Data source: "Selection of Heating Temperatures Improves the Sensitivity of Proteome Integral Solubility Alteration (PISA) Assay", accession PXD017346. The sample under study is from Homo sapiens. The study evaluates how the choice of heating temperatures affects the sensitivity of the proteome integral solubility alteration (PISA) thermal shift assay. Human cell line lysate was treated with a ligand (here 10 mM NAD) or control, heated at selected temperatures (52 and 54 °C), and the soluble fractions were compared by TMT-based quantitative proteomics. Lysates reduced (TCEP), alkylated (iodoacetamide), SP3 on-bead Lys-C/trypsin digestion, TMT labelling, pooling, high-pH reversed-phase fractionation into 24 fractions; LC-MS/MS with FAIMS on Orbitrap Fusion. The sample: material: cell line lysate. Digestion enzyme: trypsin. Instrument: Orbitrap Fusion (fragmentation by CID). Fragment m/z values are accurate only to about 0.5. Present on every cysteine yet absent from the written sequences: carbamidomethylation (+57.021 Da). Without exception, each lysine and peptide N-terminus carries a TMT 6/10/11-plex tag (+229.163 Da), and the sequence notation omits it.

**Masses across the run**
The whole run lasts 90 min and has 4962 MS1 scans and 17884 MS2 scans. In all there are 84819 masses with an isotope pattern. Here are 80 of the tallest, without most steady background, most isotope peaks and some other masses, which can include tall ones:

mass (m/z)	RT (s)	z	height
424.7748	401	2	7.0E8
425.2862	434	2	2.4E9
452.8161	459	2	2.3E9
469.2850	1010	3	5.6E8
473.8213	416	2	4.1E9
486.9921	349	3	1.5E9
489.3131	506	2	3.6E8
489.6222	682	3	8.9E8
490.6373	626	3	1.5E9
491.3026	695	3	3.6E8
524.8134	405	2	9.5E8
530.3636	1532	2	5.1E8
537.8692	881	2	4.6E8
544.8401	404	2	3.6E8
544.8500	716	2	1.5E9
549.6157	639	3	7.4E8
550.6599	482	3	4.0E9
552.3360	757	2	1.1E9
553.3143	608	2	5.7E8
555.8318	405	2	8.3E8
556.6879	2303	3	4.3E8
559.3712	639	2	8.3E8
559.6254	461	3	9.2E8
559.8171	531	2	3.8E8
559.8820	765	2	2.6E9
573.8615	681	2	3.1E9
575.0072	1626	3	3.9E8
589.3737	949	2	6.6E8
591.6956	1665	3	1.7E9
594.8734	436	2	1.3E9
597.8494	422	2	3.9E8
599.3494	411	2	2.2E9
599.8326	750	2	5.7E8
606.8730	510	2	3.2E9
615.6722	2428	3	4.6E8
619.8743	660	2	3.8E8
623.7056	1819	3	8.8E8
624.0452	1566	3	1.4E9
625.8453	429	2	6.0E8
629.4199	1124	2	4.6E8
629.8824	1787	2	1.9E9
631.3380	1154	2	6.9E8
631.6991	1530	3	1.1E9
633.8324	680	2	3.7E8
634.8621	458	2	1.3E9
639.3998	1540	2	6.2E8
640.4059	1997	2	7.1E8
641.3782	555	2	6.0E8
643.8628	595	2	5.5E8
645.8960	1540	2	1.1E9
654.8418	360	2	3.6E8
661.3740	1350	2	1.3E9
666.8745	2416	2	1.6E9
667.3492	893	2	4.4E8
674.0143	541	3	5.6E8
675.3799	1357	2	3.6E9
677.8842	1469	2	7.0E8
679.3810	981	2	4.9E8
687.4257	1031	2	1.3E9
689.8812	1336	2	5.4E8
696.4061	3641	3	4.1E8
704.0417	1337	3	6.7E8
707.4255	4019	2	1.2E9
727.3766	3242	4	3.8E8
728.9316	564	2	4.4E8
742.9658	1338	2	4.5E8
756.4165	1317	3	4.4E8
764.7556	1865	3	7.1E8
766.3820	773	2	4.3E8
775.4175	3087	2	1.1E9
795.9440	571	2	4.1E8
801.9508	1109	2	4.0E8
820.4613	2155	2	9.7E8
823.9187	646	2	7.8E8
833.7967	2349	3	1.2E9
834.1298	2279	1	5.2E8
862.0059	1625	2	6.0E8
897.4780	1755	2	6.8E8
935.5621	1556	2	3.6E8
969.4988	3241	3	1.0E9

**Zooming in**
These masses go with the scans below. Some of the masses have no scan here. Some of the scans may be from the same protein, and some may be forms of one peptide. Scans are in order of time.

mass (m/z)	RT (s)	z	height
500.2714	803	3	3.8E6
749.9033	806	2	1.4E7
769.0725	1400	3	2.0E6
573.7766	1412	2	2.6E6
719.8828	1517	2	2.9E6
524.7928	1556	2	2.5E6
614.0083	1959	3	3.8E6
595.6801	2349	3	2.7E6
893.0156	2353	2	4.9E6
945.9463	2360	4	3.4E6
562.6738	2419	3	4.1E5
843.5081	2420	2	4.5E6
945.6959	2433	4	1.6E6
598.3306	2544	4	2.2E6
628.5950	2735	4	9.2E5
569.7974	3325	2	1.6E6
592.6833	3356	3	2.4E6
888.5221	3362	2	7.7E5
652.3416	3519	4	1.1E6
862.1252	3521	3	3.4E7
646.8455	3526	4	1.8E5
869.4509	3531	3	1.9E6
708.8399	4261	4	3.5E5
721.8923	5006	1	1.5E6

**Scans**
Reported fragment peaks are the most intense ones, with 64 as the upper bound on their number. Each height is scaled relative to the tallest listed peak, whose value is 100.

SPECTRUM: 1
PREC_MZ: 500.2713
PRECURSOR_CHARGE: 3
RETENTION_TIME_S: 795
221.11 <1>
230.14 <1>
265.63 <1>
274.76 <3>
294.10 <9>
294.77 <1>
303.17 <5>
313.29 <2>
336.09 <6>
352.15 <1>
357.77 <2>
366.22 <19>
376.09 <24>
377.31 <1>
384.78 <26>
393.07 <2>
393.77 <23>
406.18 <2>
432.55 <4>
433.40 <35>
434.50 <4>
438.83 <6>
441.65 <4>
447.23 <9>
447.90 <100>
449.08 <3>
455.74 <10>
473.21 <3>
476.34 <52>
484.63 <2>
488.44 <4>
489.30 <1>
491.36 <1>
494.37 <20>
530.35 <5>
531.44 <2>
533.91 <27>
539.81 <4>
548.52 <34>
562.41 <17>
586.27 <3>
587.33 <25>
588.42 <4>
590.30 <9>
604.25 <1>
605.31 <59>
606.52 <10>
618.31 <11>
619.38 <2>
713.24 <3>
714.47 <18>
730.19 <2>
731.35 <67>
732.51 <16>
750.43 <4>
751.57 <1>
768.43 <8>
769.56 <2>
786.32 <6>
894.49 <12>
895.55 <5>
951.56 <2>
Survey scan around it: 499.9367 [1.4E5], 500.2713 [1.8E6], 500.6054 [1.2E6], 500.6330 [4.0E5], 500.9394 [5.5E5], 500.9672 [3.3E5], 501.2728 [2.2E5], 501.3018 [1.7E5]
Peaks accounted for: 433.40 (y2), 548.52 (y3), 274.76 (y3++), 605.31 (y4), 303.17 (y4++), 768.43 (y5), 384.78 (y5++), 618.31 (b3), 731.35 (b4), 366.22 (b4++), 894.49 (b5), 447.90 (b5++), 951.56 (b6), 476.34 (b6++), 533.91 (b7++), 562.41 (b8++), 530.35 (y3-H2O), 587.33 (y4-H2O), 750.43 (y5-H2O), 438.83 (b5-H2O++), 590.30 (a3), 494.37 (precursor-H2O+++), 434.50 (y2 M+1), 531.44 (y3-H2O M+1), 588.42 (y4-H2O M+1), 619.38 (b3 M+1), 732.51 (b4 M+1), 751.57 (y5-H2O M+1), 769.56 (y5 M+1), 895.55 (b5 M+1)
Proposed peptide: MQELYGDGK 99%
Protein: 17S U2 SnRNP complex component HTATSF1 (HTATSF1, O43719)

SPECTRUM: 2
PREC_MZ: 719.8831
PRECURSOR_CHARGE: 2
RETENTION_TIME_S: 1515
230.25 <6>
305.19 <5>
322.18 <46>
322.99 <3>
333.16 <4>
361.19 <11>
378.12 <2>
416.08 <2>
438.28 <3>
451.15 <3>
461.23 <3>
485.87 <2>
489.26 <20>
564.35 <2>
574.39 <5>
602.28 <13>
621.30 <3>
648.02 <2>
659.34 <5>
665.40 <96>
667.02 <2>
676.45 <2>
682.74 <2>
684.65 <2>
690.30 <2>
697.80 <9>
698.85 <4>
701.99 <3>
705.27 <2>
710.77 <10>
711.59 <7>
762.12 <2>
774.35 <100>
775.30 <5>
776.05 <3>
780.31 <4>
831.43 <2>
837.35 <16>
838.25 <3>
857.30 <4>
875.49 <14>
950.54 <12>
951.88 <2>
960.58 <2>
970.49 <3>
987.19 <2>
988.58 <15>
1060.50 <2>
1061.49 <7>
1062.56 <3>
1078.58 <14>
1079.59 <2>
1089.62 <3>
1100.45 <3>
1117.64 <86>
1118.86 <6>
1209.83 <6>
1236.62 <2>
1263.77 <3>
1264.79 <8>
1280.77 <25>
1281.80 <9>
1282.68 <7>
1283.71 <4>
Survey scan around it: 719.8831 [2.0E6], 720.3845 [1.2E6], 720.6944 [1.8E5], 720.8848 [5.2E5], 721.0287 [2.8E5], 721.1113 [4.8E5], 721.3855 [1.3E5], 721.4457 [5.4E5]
Peaks accounted for: 322.18 (y2), 451.15 (y3), 564.35 (y4), 665.40 (y5), 837.35 (y7), 950.54 (y8), 1078.58 (y9), 361.19 (b1), 489.26 (b2), 602.28 (b3), 659.34 (b4), 774.35 (b5), 875.49 (b6), 988.58 (b7), 1117.64 (b8), 1264.79 (b9), 305.19 (y2-NH3), 1060.50 (y9-H2O), 1061.49 (y9-NH3), 970.49 (b7-H2O), 461.23 (a2), 574.39 (a3), 960.58 (a7), 1089.62 (a8), 710.77 (precursor-H2O++), 775.30 (b5 M+1), 838.25 (y7 M+1), 1062.56 (y9-NH3 M+1), 1079.59 (y9 M+1)
Proposed peptide: MQIGDTIEFR 99%
Protein: NADH-cytochrome b5 reductase 3 (CYB5R3, P00387)

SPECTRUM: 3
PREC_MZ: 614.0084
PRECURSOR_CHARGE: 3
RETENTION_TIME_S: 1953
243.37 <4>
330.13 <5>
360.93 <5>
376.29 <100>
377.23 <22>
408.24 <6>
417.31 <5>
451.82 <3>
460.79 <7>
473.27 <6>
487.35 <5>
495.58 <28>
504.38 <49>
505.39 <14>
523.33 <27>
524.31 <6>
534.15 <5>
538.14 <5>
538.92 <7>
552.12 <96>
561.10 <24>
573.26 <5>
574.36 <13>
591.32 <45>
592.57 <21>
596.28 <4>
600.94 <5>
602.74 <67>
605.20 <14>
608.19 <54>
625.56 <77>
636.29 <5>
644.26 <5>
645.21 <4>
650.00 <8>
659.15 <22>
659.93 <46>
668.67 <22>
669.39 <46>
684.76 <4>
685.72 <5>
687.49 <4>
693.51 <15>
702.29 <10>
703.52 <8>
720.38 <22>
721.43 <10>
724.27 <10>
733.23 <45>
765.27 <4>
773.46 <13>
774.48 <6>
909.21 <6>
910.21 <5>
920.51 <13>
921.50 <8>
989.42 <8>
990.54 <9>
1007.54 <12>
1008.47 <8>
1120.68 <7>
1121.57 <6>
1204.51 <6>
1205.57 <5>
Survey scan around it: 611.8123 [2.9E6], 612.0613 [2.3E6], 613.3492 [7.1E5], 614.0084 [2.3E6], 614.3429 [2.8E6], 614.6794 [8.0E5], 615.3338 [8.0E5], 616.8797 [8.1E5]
Peaks accounted for: 376.29 (y1), 504.38 (y2), 591.32 (y3), 720.38 (y4), 417.31 (y5++), 644.26 (b4), 773.46 (b5), 1007.54 (b7), 1120.68 (b8), 561.10 (b8++), 625.56 (b9++), 668.67 (b10++), 733.23 (b11++), 487.35 (y2-NH3), 574.36 (y3-NH3), 552.12 (b8-H2O++), 659.93 (b10-H2O++), 920.51 (y6 or b6), 608.19 (precursor-H2O+++), 377.23 (y1 M+1), 505.39 (y2 M+1), 721.43 (y4 M+1), 774.48 (b5 M+1), 1008.47 (b7 M+1), 1121.57 (b8 M+1)
Proposed peptide: VDSLEFSLESQK 99%
Protein: Centromere protein F (CENPF, P49454)

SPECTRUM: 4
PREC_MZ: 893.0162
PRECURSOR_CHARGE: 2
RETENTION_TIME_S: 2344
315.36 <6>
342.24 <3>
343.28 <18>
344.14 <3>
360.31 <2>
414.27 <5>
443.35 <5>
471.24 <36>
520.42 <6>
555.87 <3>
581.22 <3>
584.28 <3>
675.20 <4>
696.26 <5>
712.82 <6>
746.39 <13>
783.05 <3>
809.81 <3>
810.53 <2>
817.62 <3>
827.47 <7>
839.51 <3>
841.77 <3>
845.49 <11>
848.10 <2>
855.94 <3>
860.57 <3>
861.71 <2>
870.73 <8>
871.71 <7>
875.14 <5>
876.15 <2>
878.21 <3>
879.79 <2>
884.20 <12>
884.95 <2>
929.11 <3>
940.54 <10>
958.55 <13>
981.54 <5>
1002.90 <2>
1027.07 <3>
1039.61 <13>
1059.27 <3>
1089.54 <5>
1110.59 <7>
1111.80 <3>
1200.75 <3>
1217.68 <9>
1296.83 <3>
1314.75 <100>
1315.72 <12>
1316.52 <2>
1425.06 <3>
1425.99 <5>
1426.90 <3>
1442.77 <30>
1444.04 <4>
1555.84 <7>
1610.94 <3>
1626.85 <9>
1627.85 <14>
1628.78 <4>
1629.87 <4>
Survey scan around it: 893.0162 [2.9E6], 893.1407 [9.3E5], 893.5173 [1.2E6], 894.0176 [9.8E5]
Peaks accounted for: 746.39 (y8), 845.49 (y9), 958.55 (y10), 1089.54 (y11), 1217.68 (y12), 1314.75 (y13), 1442.77 (y14), 343.28 (b1), 471.24 (b2), 940.54 (b6), 1039.61 (b7), 1110.59 (b8), 1610.94 (b14), 342.24 (y3-NH3), 810.53 (b5-NH3), 315.36 (a1), 443.35 (a2), 884.20 (precursor-H2O++), 1315.72 (y13 M+1)
Proposed peptide: IQPQMLVAGATSIAR 99%
Protein: Vinculin (VCL, P18206)

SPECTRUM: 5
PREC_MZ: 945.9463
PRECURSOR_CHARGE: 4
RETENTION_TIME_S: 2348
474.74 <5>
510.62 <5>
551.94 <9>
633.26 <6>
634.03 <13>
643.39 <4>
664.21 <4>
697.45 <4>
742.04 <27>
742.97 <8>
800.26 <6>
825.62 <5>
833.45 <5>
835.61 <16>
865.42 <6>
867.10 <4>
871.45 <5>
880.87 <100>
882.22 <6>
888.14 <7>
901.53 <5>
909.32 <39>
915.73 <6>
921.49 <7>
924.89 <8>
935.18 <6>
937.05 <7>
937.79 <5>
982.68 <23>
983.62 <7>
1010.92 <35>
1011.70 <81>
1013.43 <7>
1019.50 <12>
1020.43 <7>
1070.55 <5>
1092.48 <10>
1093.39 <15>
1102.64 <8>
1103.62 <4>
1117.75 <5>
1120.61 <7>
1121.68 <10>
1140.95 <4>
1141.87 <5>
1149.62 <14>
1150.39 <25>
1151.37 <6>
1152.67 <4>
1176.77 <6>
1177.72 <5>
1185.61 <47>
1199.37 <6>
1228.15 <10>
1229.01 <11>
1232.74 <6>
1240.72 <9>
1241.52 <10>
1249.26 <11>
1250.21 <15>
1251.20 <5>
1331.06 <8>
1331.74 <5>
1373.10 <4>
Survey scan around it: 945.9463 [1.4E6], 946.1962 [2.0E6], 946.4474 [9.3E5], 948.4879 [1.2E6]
Peaks accounted for: 825.62 (y7), 865.42 (y17++), 909.32 (y18++), 1092.48 (y21++), 1149.62 (y22++), 1249.26 (y24++), 1331.06 (y25++), 835.61 (b5), 1019.50 (b7), 1120.61 (b8), 880.87 (b13++), 1102.64 (b8-H2O), 742.04 (b11++ or y15-H2O++), 982.68 (y19++ or y28+++), 1010.92 (y20++ or y9), 1020.43 (b7 M+1), 1103.62 (b8-H2O M+1)
Proposed peptide: ITEDFIATYQANYGFSNDGASSSTANVEDVHAR selected as M+1 70% or ITEDFIATYQAN[Deamidated]YGFSNDGASSSTANVEDVHAR 10%
Protein: 17S U2 SnRNP complex component HTATSF1 (HTATSF1, O43719), if the peptide is right

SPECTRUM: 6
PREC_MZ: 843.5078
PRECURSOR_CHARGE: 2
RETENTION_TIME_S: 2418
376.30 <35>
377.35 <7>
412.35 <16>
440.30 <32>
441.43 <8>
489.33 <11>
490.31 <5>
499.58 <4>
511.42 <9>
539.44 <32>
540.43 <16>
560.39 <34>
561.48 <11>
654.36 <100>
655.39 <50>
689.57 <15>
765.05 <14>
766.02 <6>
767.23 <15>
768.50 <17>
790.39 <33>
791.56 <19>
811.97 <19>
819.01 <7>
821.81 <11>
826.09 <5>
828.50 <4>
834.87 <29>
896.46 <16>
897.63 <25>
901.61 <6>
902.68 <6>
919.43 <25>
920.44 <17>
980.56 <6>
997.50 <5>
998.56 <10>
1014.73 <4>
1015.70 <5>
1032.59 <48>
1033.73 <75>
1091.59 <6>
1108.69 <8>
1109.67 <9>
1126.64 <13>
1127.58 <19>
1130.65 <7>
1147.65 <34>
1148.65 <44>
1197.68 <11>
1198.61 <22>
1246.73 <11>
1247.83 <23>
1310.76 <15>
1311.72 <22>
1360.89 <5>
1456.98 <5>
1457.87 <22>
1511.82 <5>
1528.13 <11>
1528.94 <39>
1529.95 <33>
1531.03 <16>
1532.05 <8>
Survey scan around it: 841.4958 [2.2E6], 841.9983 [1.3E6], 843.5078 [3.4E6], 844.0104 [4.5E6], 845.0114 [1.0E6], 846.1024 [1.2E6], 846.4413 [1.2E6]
Peaks accounted for: 376.30 (y1), 489.33 (y2), 560.39 (y3), 689.57 (y4), 790.39 (y5), 919.43 (y6), 1032.59 (y7), 1147.65 (y8), 1246.73 (y9), 440.30 (b2), 539.44 (b3), 654.36 (b4), 896.46 (b6), 997.50 (b7), 1126.64 (b8), 1197.68 (b9), 1310.76 (b10), 901.61 (y6-H2O), 1014.73 (y7-H2O), 1015.70 (y7-NH3), 1130.65 (y8-NH3), 980.56 (b7-NH3), 1108.69 (b8-H2O), 412.35 (a2), 511.42 (a3), 377.35 (y1 M+1), 441.43 (b2 M+1), 561.48 (y3 M+1), 655.39 (b4 M+1), 791.56 (y5 M+1), 920.44 (y6 M+1)
Proposed peptide: PLVDIETEALK 99%
Protein: Lipoamide acyltransferase component of branched-chain alpha-keto acid dehydrogenase complex, mitochondrial (DBT, P11182)

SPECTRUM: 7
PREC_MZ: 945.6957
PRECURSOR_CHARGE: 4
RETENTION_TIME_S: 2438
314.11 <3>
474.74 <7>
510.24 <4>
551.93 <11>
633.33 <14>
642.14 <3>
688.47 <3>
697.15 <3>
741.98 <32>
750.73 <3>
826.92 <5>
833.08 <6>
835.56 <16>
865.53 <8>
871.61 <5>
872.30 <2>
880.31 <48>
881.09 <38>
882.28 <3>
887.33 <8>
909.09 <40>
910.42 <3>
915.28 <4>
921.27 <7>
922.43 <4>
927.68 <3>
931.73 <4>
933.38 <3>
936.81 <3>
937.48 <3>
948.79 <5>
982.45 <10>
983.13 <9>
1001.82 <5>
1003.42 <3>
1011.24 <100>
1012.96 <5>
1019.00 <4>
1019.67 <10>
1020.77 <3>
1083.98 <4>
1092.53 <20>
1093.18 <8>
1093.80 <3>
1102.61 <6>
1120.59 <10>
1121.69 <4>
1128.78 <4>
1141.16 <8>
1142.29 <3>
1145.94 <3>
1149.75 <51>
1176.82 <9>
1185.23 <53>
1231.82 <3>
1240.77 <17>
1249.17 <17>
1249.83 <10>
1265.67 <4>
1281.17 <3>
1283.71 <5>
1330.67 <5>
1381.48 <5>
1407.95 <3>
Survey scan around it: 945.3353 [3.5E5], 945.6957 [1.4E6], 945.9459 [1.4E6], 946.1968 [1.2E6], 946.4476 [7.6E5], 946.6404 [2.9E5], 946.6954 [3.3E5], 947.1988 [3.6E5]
Peaks accounted for: 865.53 (y17++), 909.09 (y18++), 1011.24 (y20++), 1092.53 (y21++), 1149.75 (y22++), 1185.23 (y23++), 1249.17 (y24++), 1330.67 (y25++), 1381.48 (y26++), 688.47 (b4), 835.56 (b5), 948.79 (b6), 1019.67 (b7), 1120.59 (b8), 1283.71 (b9), 741.98 (b11++), 1102.61 (b8-H2O), 1265.67 (b9-H2O), 1020.77 (b7 M+1), 1121.69 (b8 M+1)
Proposed peptide: ITEDFIATYQANYGFSNDGASSSTANVEDVHAR 90%
Protein: 17S U2 SnRNP complex component HTATSF1 (HTATSF1, O43719)

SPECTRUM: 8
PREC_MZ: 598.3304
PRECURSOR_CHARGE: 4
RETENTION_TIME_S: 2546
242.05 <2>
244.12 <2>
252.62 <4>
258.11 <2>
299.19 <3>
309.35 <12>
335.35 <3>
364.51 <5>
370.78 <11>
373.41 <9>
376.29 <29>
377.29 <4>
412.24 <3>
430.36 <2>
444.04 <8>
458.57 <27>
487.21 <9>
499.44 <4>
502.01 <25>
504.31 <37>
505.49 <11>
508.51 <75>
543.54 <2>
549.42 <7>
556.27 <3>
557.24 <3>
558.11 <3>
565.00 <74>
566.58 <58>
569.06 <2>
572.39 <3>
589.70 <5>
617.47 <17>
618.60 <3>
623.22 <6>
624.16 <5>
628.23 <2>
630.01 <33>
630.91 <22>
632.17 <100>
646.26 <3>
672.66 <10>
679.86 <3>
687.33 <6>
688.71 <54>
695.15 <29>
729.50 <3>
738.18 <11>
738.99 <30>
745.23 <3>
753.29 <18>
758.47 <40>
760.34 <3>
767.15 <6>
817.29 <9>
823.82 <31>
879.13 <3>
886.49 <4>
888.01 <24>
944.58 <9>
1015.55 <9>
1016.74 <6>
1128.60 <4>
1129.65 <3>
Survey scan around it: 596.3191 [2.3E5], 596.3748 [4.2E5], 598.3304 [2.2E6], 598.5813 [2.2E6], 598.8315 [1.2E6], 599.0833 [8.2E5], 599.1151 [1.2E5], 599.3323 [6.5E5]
Peaks accounted for: 376.29 (y1), 504.31 (y2), 617.47 (y3), 309.35 (y3++), 373.41 (y4++), 458.57 (y6++), 502.01 (y7++), 566.58 (y8++), 632.17 (y9++), 688.71 (y10++), 753.29 (y11++), 817.29 (y12++), 487.21 (b2), 687.33 (b4), 758.47 (b5), 886.49 (b6), 1015.55 (b7), 508.51 (b7++), 1128.60 (b8), 565.00 (b8++), 695.15 (b10++), 738.18 (b11++), 823.82 (b13++), 729.50 (b11-H2O++), 572.39 (a3), 377.29 (y1 M+1), 505.49 (y2 M+1), 618.60 (y3 M+1), 1129.65 (b8 M+1)
Proposed peptide: EQLSAQELMESGLQIQK 99%
Protein: TP53-binding protein 1 (TP53BP1, Q12888)

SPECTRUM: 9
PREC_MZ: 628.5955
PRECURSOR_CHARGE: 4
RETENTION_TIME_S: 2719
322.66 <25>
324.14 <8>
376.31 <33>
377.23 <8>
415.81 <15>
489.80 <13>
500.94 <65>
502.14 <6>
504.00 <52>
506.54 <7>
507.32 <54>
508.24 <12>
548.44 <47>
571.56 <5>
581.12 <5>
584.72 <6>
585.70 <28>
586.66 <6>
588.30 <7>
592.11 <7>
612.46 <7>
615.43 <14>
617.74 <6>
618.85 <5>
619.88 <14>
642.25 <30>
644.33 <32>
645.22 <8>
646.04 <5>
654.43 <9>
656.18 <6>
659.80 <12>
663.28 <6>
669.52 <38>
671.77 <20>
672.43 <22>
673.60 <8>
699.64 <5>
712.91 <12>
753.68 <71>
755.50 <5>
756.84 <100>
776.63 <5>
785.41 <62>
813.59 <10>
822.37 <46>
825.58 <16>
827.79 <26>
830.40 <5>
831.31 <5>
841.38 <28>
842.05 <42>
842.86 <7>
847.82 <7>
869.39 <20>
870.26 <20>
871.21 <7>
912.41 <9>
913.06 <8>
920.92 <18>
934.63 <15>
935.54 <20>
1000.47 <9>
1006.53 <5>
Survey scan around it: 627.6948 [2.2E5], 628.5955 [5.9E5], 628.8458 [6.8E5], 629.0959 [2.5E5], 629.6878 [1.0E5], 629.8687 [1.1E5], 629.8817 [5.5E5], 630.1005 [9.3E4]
Peaks accounted for: 376.31 (y1), 507.32 (y2), 644.33 (y3), 322.66 (y3++), 830.40 (y4), 415.81 (y4++), 1000.47 (y6), 500.94 (y6++), 615.43 (y8++), 671.77 (y9++), 753.68 (y10++), 822.37 (y11++), 548.44 (y11+++), 935.54 (y13++), 1006.53 (b7), 504.00 (b7++), 585.70 (b8++), 756.84 (b11++), 785.41 (b12++), 934.63 (b14++), 712.91 (b16+++), 642.25 (b4 or b9++), 869.39 (b6 or y12-H2O++), 377.23 (y1 M+1), 508.24 (y2 M+1), 645.22 (y3 M+1)
Proposed peptide: IGIENIHYLNDGLWHMK 99%
Protein: Malignant T-cell-amplified sequence 1 (MCTS1, Q9ULC4) (or a close relative)

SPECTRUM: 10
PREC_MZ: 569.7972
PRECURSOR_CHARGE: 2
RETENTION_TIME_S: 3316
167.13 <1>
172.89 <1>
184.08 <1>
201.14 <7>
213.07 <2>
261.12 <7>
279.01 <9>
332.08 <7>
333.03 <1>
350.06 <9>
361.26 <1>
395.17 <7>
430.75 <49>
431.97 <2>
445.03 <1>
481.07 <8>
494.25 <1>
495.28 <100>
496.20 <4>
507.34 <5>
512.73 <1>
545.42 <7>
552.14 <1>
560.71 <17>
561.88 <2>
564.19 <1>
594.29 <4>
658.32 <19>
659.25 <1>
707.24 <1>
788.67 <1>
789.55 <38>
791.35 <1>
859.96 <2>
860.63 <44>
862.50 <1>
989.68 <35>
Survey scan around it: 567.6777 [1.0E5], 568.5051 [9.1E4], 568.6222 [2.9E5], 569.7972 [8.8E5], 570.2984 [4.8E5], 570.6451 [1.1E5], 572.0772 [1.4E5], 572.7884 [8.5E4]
Peaks accounted for: 279.01 (y2), 350.06 (y3), 481.07 (y4), 594.29 (y5), 545.42 (b3), 658.32 (b4), 789.55 (b5), 860.63 (b6), 989.68 (b7), 261.12 (y2-H2O), 332.08 (y3-H2O), 560.71 (precursor-H2O++), 659.25 (b4 M+1)
Proposed peptide: MALLMAEM 99%
Protein: Vinculin (VCL, P18206)

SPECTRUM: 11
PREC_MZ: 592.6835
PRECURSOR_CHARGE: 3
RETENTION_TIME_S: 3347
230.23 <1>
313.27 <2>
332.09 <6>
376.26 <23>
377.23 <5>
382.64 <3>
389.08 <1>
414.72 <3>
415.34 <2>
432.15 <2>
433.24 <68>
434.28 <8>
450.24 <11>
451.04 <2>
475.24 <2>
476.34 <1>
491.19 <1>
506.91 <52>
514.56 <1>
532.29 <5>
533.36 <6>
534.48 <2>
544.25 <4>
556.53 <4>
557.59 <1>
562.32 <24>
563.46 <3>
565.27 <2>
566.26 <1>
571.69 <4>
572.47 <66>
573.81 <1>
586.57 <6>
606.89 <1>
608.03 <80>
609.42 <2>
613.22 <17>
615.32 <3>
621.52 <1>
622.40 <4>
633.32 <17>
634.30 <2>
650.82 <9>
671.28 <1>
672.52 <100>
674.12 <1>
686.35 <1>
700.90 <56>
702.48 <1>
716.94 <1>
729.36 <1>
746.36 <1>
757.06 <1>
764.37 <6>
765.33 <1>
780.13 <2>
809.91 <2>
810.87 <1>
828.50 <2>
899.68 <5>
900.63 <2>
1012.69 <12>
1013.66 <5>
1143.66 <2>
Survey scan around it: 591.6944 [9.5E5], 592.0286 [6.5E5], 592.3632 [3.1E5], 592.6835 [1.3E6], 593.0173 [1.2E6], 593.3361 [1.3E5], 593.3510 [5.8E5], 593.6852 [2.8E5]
Peaks accounted for: 376.26 (y1), 433.24 (y2), 562.32 (y3), 633.32 (y4), 764.37 (y5), 382.64 (y5++), 475.24 (y7++), 828.50 (b6), 414.72 (b6++), 450.24 (b7++), 1012.69 (b8), 506.91 (b8++), 1143.66 (b9), 572.47 (b9++), 608.03 (b10++), 672.52 (b11++), 700.90 (b12++), 544.25 (y3-H2O), 615.32 (y4-H2O), 622.40 (y10-H2O++), 377.23 (y1 M+1), 434.28 (y2 M+1), 634.30 (y4 M+1), 765.33 (y5 M+1), 1013.66 (b8 M+1)
Proposed peptide: AVDTIVAIMAEGK 99%
Protein: Malignant T-cell-amplified sequence 1 (MCTS1, Q9ULC4)

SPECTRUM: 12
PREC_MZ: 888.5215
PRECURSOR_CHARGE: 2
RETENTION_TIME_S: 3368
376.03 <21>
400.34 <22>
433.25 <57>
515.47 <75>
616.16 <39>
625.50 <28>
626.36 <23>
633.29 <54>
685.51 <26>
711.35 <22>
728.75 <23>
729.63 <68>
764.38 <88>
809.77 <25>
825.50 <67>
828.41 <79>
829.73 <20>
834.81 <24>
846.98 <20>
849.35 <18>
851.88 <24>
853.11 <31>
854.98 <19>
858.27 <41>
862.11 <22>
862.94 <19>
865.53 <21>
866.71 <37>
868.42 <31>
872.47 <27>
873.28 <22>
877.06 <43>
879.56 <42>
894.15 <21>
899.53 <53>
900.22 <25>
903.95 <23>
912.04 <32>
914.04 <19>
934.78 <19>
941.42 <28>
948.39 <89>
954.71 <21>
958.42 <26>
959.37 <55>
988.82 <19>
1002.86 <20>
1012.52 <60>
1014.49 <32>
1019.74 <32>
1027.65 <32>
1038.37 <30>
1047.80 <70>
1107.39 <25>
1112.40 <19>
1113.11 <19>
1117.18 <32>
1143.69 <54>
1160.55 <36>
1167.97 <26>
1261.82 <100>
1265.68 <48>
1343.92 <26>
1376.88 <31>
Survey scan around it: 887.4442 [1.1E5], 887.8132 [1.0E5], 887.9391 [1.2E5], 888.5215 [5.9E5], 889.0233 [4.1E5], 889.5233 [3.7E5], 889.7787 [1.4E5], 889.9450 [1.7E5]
Same neutral mass as scan 11, at another charge and at about the same time. Recurring here: scan 11's b6, b8, b9, y1, y2, y4 and y5.
Peaks accounted for: 376.03 (y1), 433.25 (y2), 633.29 (y4), 764.38 (y5), 948.39 (y7), 1047.80 (y8), 1160.55 (y9), 1261.82 (y10), 1376.88 (y11), 400.34 (b2), 616.16 (b4), 828.41 (b6), 899.53 (b7), 1012.52 (b8), 1143.69 (b9), 1343.92 (b11), 711.35 (b5-H2O), 515.47 (b3 or y8-H2O++), 729.63 (b5 or y12-H2O++), 879.56 (precursor-H2O++)
Proposed peptide: AVDTIVAIMAEGK 99%
Protein: Malignant T-cell-amplified sequence 1 (MCTS1, Q9ULC4)

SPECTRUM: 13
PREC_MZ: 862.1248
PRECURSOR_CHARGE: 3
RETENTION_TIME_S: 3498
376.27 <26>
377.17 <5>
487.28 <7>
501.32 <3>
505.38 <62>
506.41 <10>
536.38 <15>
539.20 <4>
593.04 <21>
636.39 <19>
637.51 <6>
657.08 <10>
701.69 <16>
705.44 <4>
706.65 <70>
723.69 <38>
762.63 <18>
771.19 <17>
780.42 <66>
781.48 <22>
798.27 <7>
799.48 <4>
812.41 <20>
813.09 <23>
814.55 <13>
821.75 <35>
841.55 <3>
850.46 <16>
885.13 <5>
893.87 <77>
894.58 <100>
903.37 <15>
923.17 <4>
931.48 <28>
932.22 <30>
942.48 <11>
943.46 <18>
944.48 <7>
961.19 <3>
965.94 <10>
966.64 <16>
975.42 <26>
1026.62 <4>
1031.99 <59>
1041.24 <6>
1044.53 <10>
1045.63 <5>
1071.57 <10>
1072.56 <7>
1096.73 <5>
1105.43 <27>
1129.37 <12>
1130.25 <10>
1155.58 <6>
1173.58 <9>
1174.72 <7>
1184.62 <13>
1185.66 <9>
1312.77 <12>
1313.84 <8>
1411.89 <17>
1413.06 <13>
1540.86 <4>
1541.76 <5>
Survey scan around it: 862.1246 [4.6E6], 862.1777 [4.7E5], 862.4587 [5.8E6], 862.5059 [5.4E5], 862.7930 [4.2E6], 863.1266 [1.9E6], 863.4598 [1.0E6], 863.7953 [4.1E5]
Peaks accounted for: 376.27 (y1), 505.38 (y2), 636.39 (y3), 780.42 (y5), 943.46 (y6), 1044.53 (y7), 1173.58 (y8), 501.32 (b3), 814.55 (b6), 1071.57 (b8), 536.38 (b8++), 1184.62 (b9), 593.04 (b9++), 1312.77 (b10), 657.08 (b10++), 1411.89 (b11), 706.65 (b11++), 1540.86 (b12), 771.19 (b12++), 903.37 (b14++), 931.48 (b15++), 975.42 (b16++), 487.28 (y2-H2O), 705.44 (y4-H2O), 1026.62 (y7-H2O), 1155.58 (y8-H2O), 893.87 (b14-H2O++), 821.75 (b13++ or y12++), 942.48 (y14++ or b7), 377.17 (y1 M+1), 506.41 (y2 M+1), 637.51 (y3 M+1), 781.48 (y5 M+1), 944.48 (y6 M+1), 1045.63 (y7 M+1), 1072.56 (b8 M+1), 1174.72 (y8 M+1), 1185.66 (b9 M+1), 1313.84 (b10 M+1), 1413.06 (b11 M+1)
Proposed peptide: EAASILQELQVETYGSMEK 99%
Protein: 26S proteasome non-ATPase regulatory subunit 12 (PSMD12, O00232)

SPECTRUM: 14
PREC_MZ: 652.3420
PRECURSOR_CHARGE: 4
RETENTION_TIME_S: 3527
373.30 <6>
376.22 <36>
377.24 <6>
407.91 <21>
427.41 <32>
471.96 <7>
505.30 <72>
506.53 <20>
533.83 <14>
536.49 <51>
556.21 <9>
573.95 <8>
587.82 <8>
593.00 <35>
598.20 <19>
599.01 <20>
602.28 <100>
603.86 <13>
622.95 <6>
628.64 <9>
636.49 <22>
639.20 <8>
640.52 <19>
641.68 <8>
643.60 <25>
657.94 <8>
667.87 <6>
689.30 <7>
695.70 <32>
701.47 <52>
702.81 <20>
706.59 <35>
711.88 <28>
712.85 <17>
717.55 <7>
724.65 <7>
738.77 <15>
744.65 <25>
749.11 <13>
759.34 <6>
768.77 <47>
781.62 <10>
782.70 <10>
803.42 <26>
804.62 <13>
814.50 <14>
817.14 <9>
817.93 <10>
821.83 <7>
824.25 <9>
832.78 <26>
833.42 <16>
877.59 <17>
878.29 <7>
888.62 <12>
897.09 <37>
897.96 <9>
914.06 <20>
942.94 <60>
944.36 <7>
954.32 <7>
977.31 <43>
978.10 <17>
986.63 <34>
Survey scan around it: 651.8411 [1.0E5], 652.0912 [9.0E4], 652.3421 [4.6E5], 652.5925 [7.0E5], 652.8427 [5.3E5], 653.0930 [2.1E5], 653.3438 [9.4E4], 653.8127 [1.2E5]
Relative to scan 13, this peptide measures about 21.99 Da heavier. Recurring here: scan 13's b6, b9++, b11++, y1, y2 and y3. Moved by the same mass, divided by the ion's charge: scan 13's b14++ to 914.06, b15++ to 942.94.
Peaks accounted for: 376.22 (y1), 505.30 (y2), 636.49 (y3), 711.88 (y10++), 768.77 (y11++), 897.09 (y13++), 701.47 (b5), 814.50 (b6), 593.00 (b9++), 706.59 (b11++), 914.06 (b14++), 942.94 (b15++), 977.31 (b16-H2O++), 832.78 (b13++ or y12++), 377.24 (y1 M+1)
Proposed peptide: EAASILQELQVETYGSMEK plus a sodium ion in place of a proton (+21.982 Da), site not determined 90%
Protein: 26S proteasome non-ATPase regulatory subunit 12 (PSMD12, O00232)

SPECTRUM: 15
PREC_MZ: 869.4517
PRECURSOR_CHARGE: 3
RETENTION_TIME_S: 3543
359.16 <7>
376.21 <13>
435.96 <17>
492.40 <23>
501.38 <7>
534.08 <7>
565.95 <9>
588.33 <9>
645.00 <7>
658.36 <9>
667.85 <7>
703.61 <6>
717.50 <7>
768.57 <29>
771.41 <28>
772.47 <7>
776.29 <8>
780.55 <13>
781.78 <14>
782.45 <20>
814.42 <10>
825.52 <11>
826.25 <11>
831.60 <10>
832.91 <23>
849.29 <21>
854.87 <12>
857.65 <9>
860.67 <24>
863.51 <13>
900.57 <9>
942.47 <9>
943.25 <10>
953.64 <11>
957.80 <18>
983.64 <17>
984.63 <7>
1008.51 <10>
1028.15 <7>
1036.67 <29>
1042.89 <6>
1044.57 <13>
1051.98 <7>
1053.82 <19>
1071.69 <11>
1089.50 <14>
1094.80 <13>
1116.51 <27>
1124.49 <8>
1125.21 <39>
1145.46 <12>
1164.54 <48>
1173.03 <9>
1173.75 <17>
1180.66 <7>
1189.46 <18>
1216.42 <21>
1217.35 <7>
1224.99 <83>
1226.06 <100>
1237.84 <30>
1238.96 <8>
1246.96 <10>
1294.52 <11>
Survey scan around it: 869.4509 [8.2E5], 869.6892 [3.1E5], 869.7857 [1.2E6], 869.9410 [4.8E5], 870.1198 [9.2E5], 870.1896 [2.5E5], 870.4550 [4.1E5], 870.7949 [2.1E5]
Same neutral mass as scan 14, in a different charge state and at about the same time. The peaks in common include that scan's b6, y1 and y11++.
Peaks accounted for: 376.21 (y1), 780.55 (y5), 1044.57 (y7), 1294.52 (y9), 768.57 (y11++), 953.64 (y14++), 1053.82 (y16++), 1089.50 (y17++), 1124.49 (y18++), 359.16 (b1), 501.38 (b3), 588.33 (b4), 814.42 (b6), 1071.69 (b8), 781.78 (b12++), 832.91 (y12++ or b13++), 942.47 (b7 or b15++), 863.51 (precursor-H2O+++)
Proposed peptide: EAASILQELQVETYGSMEK and a sodium ion in place of a proton (+21.982 Da), position not fixed by the fragments 90%
Protein: 26S proteasome non-ATPase regulatory subunit 12 (PSMD12, O00232)

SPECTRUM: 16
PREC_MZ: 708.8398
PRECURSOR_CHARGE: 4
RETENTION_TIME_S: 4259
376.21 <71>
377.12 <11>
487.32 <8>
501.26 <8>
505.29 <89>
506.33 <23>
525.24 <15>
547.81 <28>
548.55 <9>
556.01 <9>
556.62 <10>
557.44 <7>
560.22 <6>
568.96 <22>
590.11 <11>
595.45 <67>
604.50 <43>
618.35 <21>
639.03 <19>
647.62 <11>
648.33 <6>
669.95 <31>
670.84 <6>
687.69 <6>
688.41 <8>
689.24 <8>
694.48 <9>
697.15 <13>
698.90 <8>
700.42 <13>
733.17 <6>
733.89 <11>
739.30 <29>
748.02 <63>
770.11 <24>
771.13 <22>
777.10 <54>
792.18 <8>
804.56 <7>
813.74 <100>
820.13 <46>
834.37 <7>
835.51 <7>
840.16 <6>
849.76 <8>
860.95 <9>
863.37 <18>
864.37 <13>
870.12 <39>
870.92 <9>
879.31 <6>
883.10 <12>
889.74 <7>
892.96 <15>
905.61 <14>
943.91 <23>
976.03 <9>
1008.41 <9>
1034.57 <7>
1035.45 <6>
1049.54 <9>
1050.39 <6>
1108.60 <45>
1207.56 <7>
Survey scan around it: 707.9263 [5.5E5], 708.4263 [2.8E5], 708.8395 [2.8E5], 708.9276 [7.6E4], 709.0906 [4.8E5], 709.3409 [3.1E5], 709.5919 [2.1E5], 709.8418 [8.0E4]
Peaks accounted for: 376.21 (y1), 505.29 (y2), 618.35 (y3), 689.24 (y4), 547.81 (y7++), 669.95 (y9++), 770.11 (y11++), 863.37 (b5), 1049.54 (b6), 748.02 (b11++), 870.12 (b13++), 943.91 (b14++), 1008.41 (b15++), 487.32 (y2-H2O), 860.95 (b13-H2O++), 604.50 (y8++ or b8++), 813.74 (y12++ or b12++), 377.12 (y1 M+1), 506.33 (y2 M+1), 864.37 (b5 M+1), 1050.39 (b6 M+1)
Proposed peptide: DEMEEWSASEAMLFEEALEK 99%
Protein: Metastasis-associated protein MTA2 (MTA2, O94776)

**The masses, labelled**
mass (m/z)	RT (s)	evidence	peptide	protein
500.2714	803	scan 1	MQELYGDGK	HTATSF1
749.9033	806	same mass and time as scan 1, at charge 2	MQELYGDGK	HTATSF1
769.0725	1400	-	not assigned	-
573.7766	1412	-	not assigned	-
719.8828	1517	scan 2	MQIGDTIEFR	CYB5R3
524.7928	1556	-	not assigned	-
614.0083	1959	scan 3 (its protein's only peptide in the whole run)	VDSLEFSLESQK	CENPF (rests on one peptide)
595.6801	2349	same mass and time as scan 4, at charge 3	IQPQMLVAGATSIAR	VCL
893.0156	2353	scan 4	IQPQMLVAGATSIAR	VCL
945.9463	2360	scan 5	ITEDFIATYQANYGFSNDGASSSTANVEDVHAR selected as M+1 (uncertain)	HTATSF1, if the peptide is right
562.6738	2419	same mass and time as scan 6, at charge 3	PLVDIETEALK	DBT
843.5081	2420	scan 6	PLVDIETEALK	DBT
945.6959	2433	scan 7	ITEDFIATYQANYGFSNDGASSSTANVEDVHAR	HTATSF1
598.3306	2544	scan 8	EQLSAQELMESGLQIQK	TP53BP1
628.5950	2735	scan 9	IGIENIHYLNDGLWHMK	MCTS1 (or a close relative)
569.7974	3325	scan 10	MALLMAEM	VCL
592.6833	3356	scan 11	AVDTIVAIMAEGK	MCTS1
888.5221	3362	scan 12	AVDTIVAIMAEGK	MCTS1
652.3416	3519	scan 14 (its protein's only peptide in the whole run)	EAASILQELQVETYGSMEK + a sodium ion in place of a proton (+21.982 Da) (site open)	PSMD12 (rests on one peptide)
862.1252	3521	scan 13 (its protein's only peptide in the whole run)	EAASILQELQVETYGSMEK	PSMD12 (rests on one peptide)
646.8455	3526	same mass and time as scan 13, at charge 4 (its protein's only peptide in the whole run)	EAASILQELQVETYGSMEK	PSMD12 (rests on one peptide)
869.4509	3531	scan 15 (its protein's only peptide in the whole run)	EAASILQELQVETYGSMEK with a sodium ion in place of a proton (+21.982 Da) (unlocalised)	PSMD12 (rests on one peptide)
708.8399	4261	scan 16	DEMEEWSASEAMLFEEALEK	MTA2
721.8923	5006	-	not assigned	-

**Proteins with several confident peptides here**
- Scans 1 and 7: 2 peptides of 17S U2 SnRNP complex component HTATSF1 (HTATSF1, O43719). These scans cover residues 18-26 and 63-95 of its 755 residues. Scan 5 may belong here too.
- Scans 4 and 10: 2 peptides of Vinculin (VCL, P18206). These scans cover residues 744-758 and 994-1001 of its 1134 residues.
- Scans 9, 11 and 12: 2 peptides of Malignant T-cell-amplified sequence 1 (MCTS1, Q9ULC4). These scans cover residues 127-139 and 162-178 of its 181 residues. 1 of the peptides could also come from a close relative.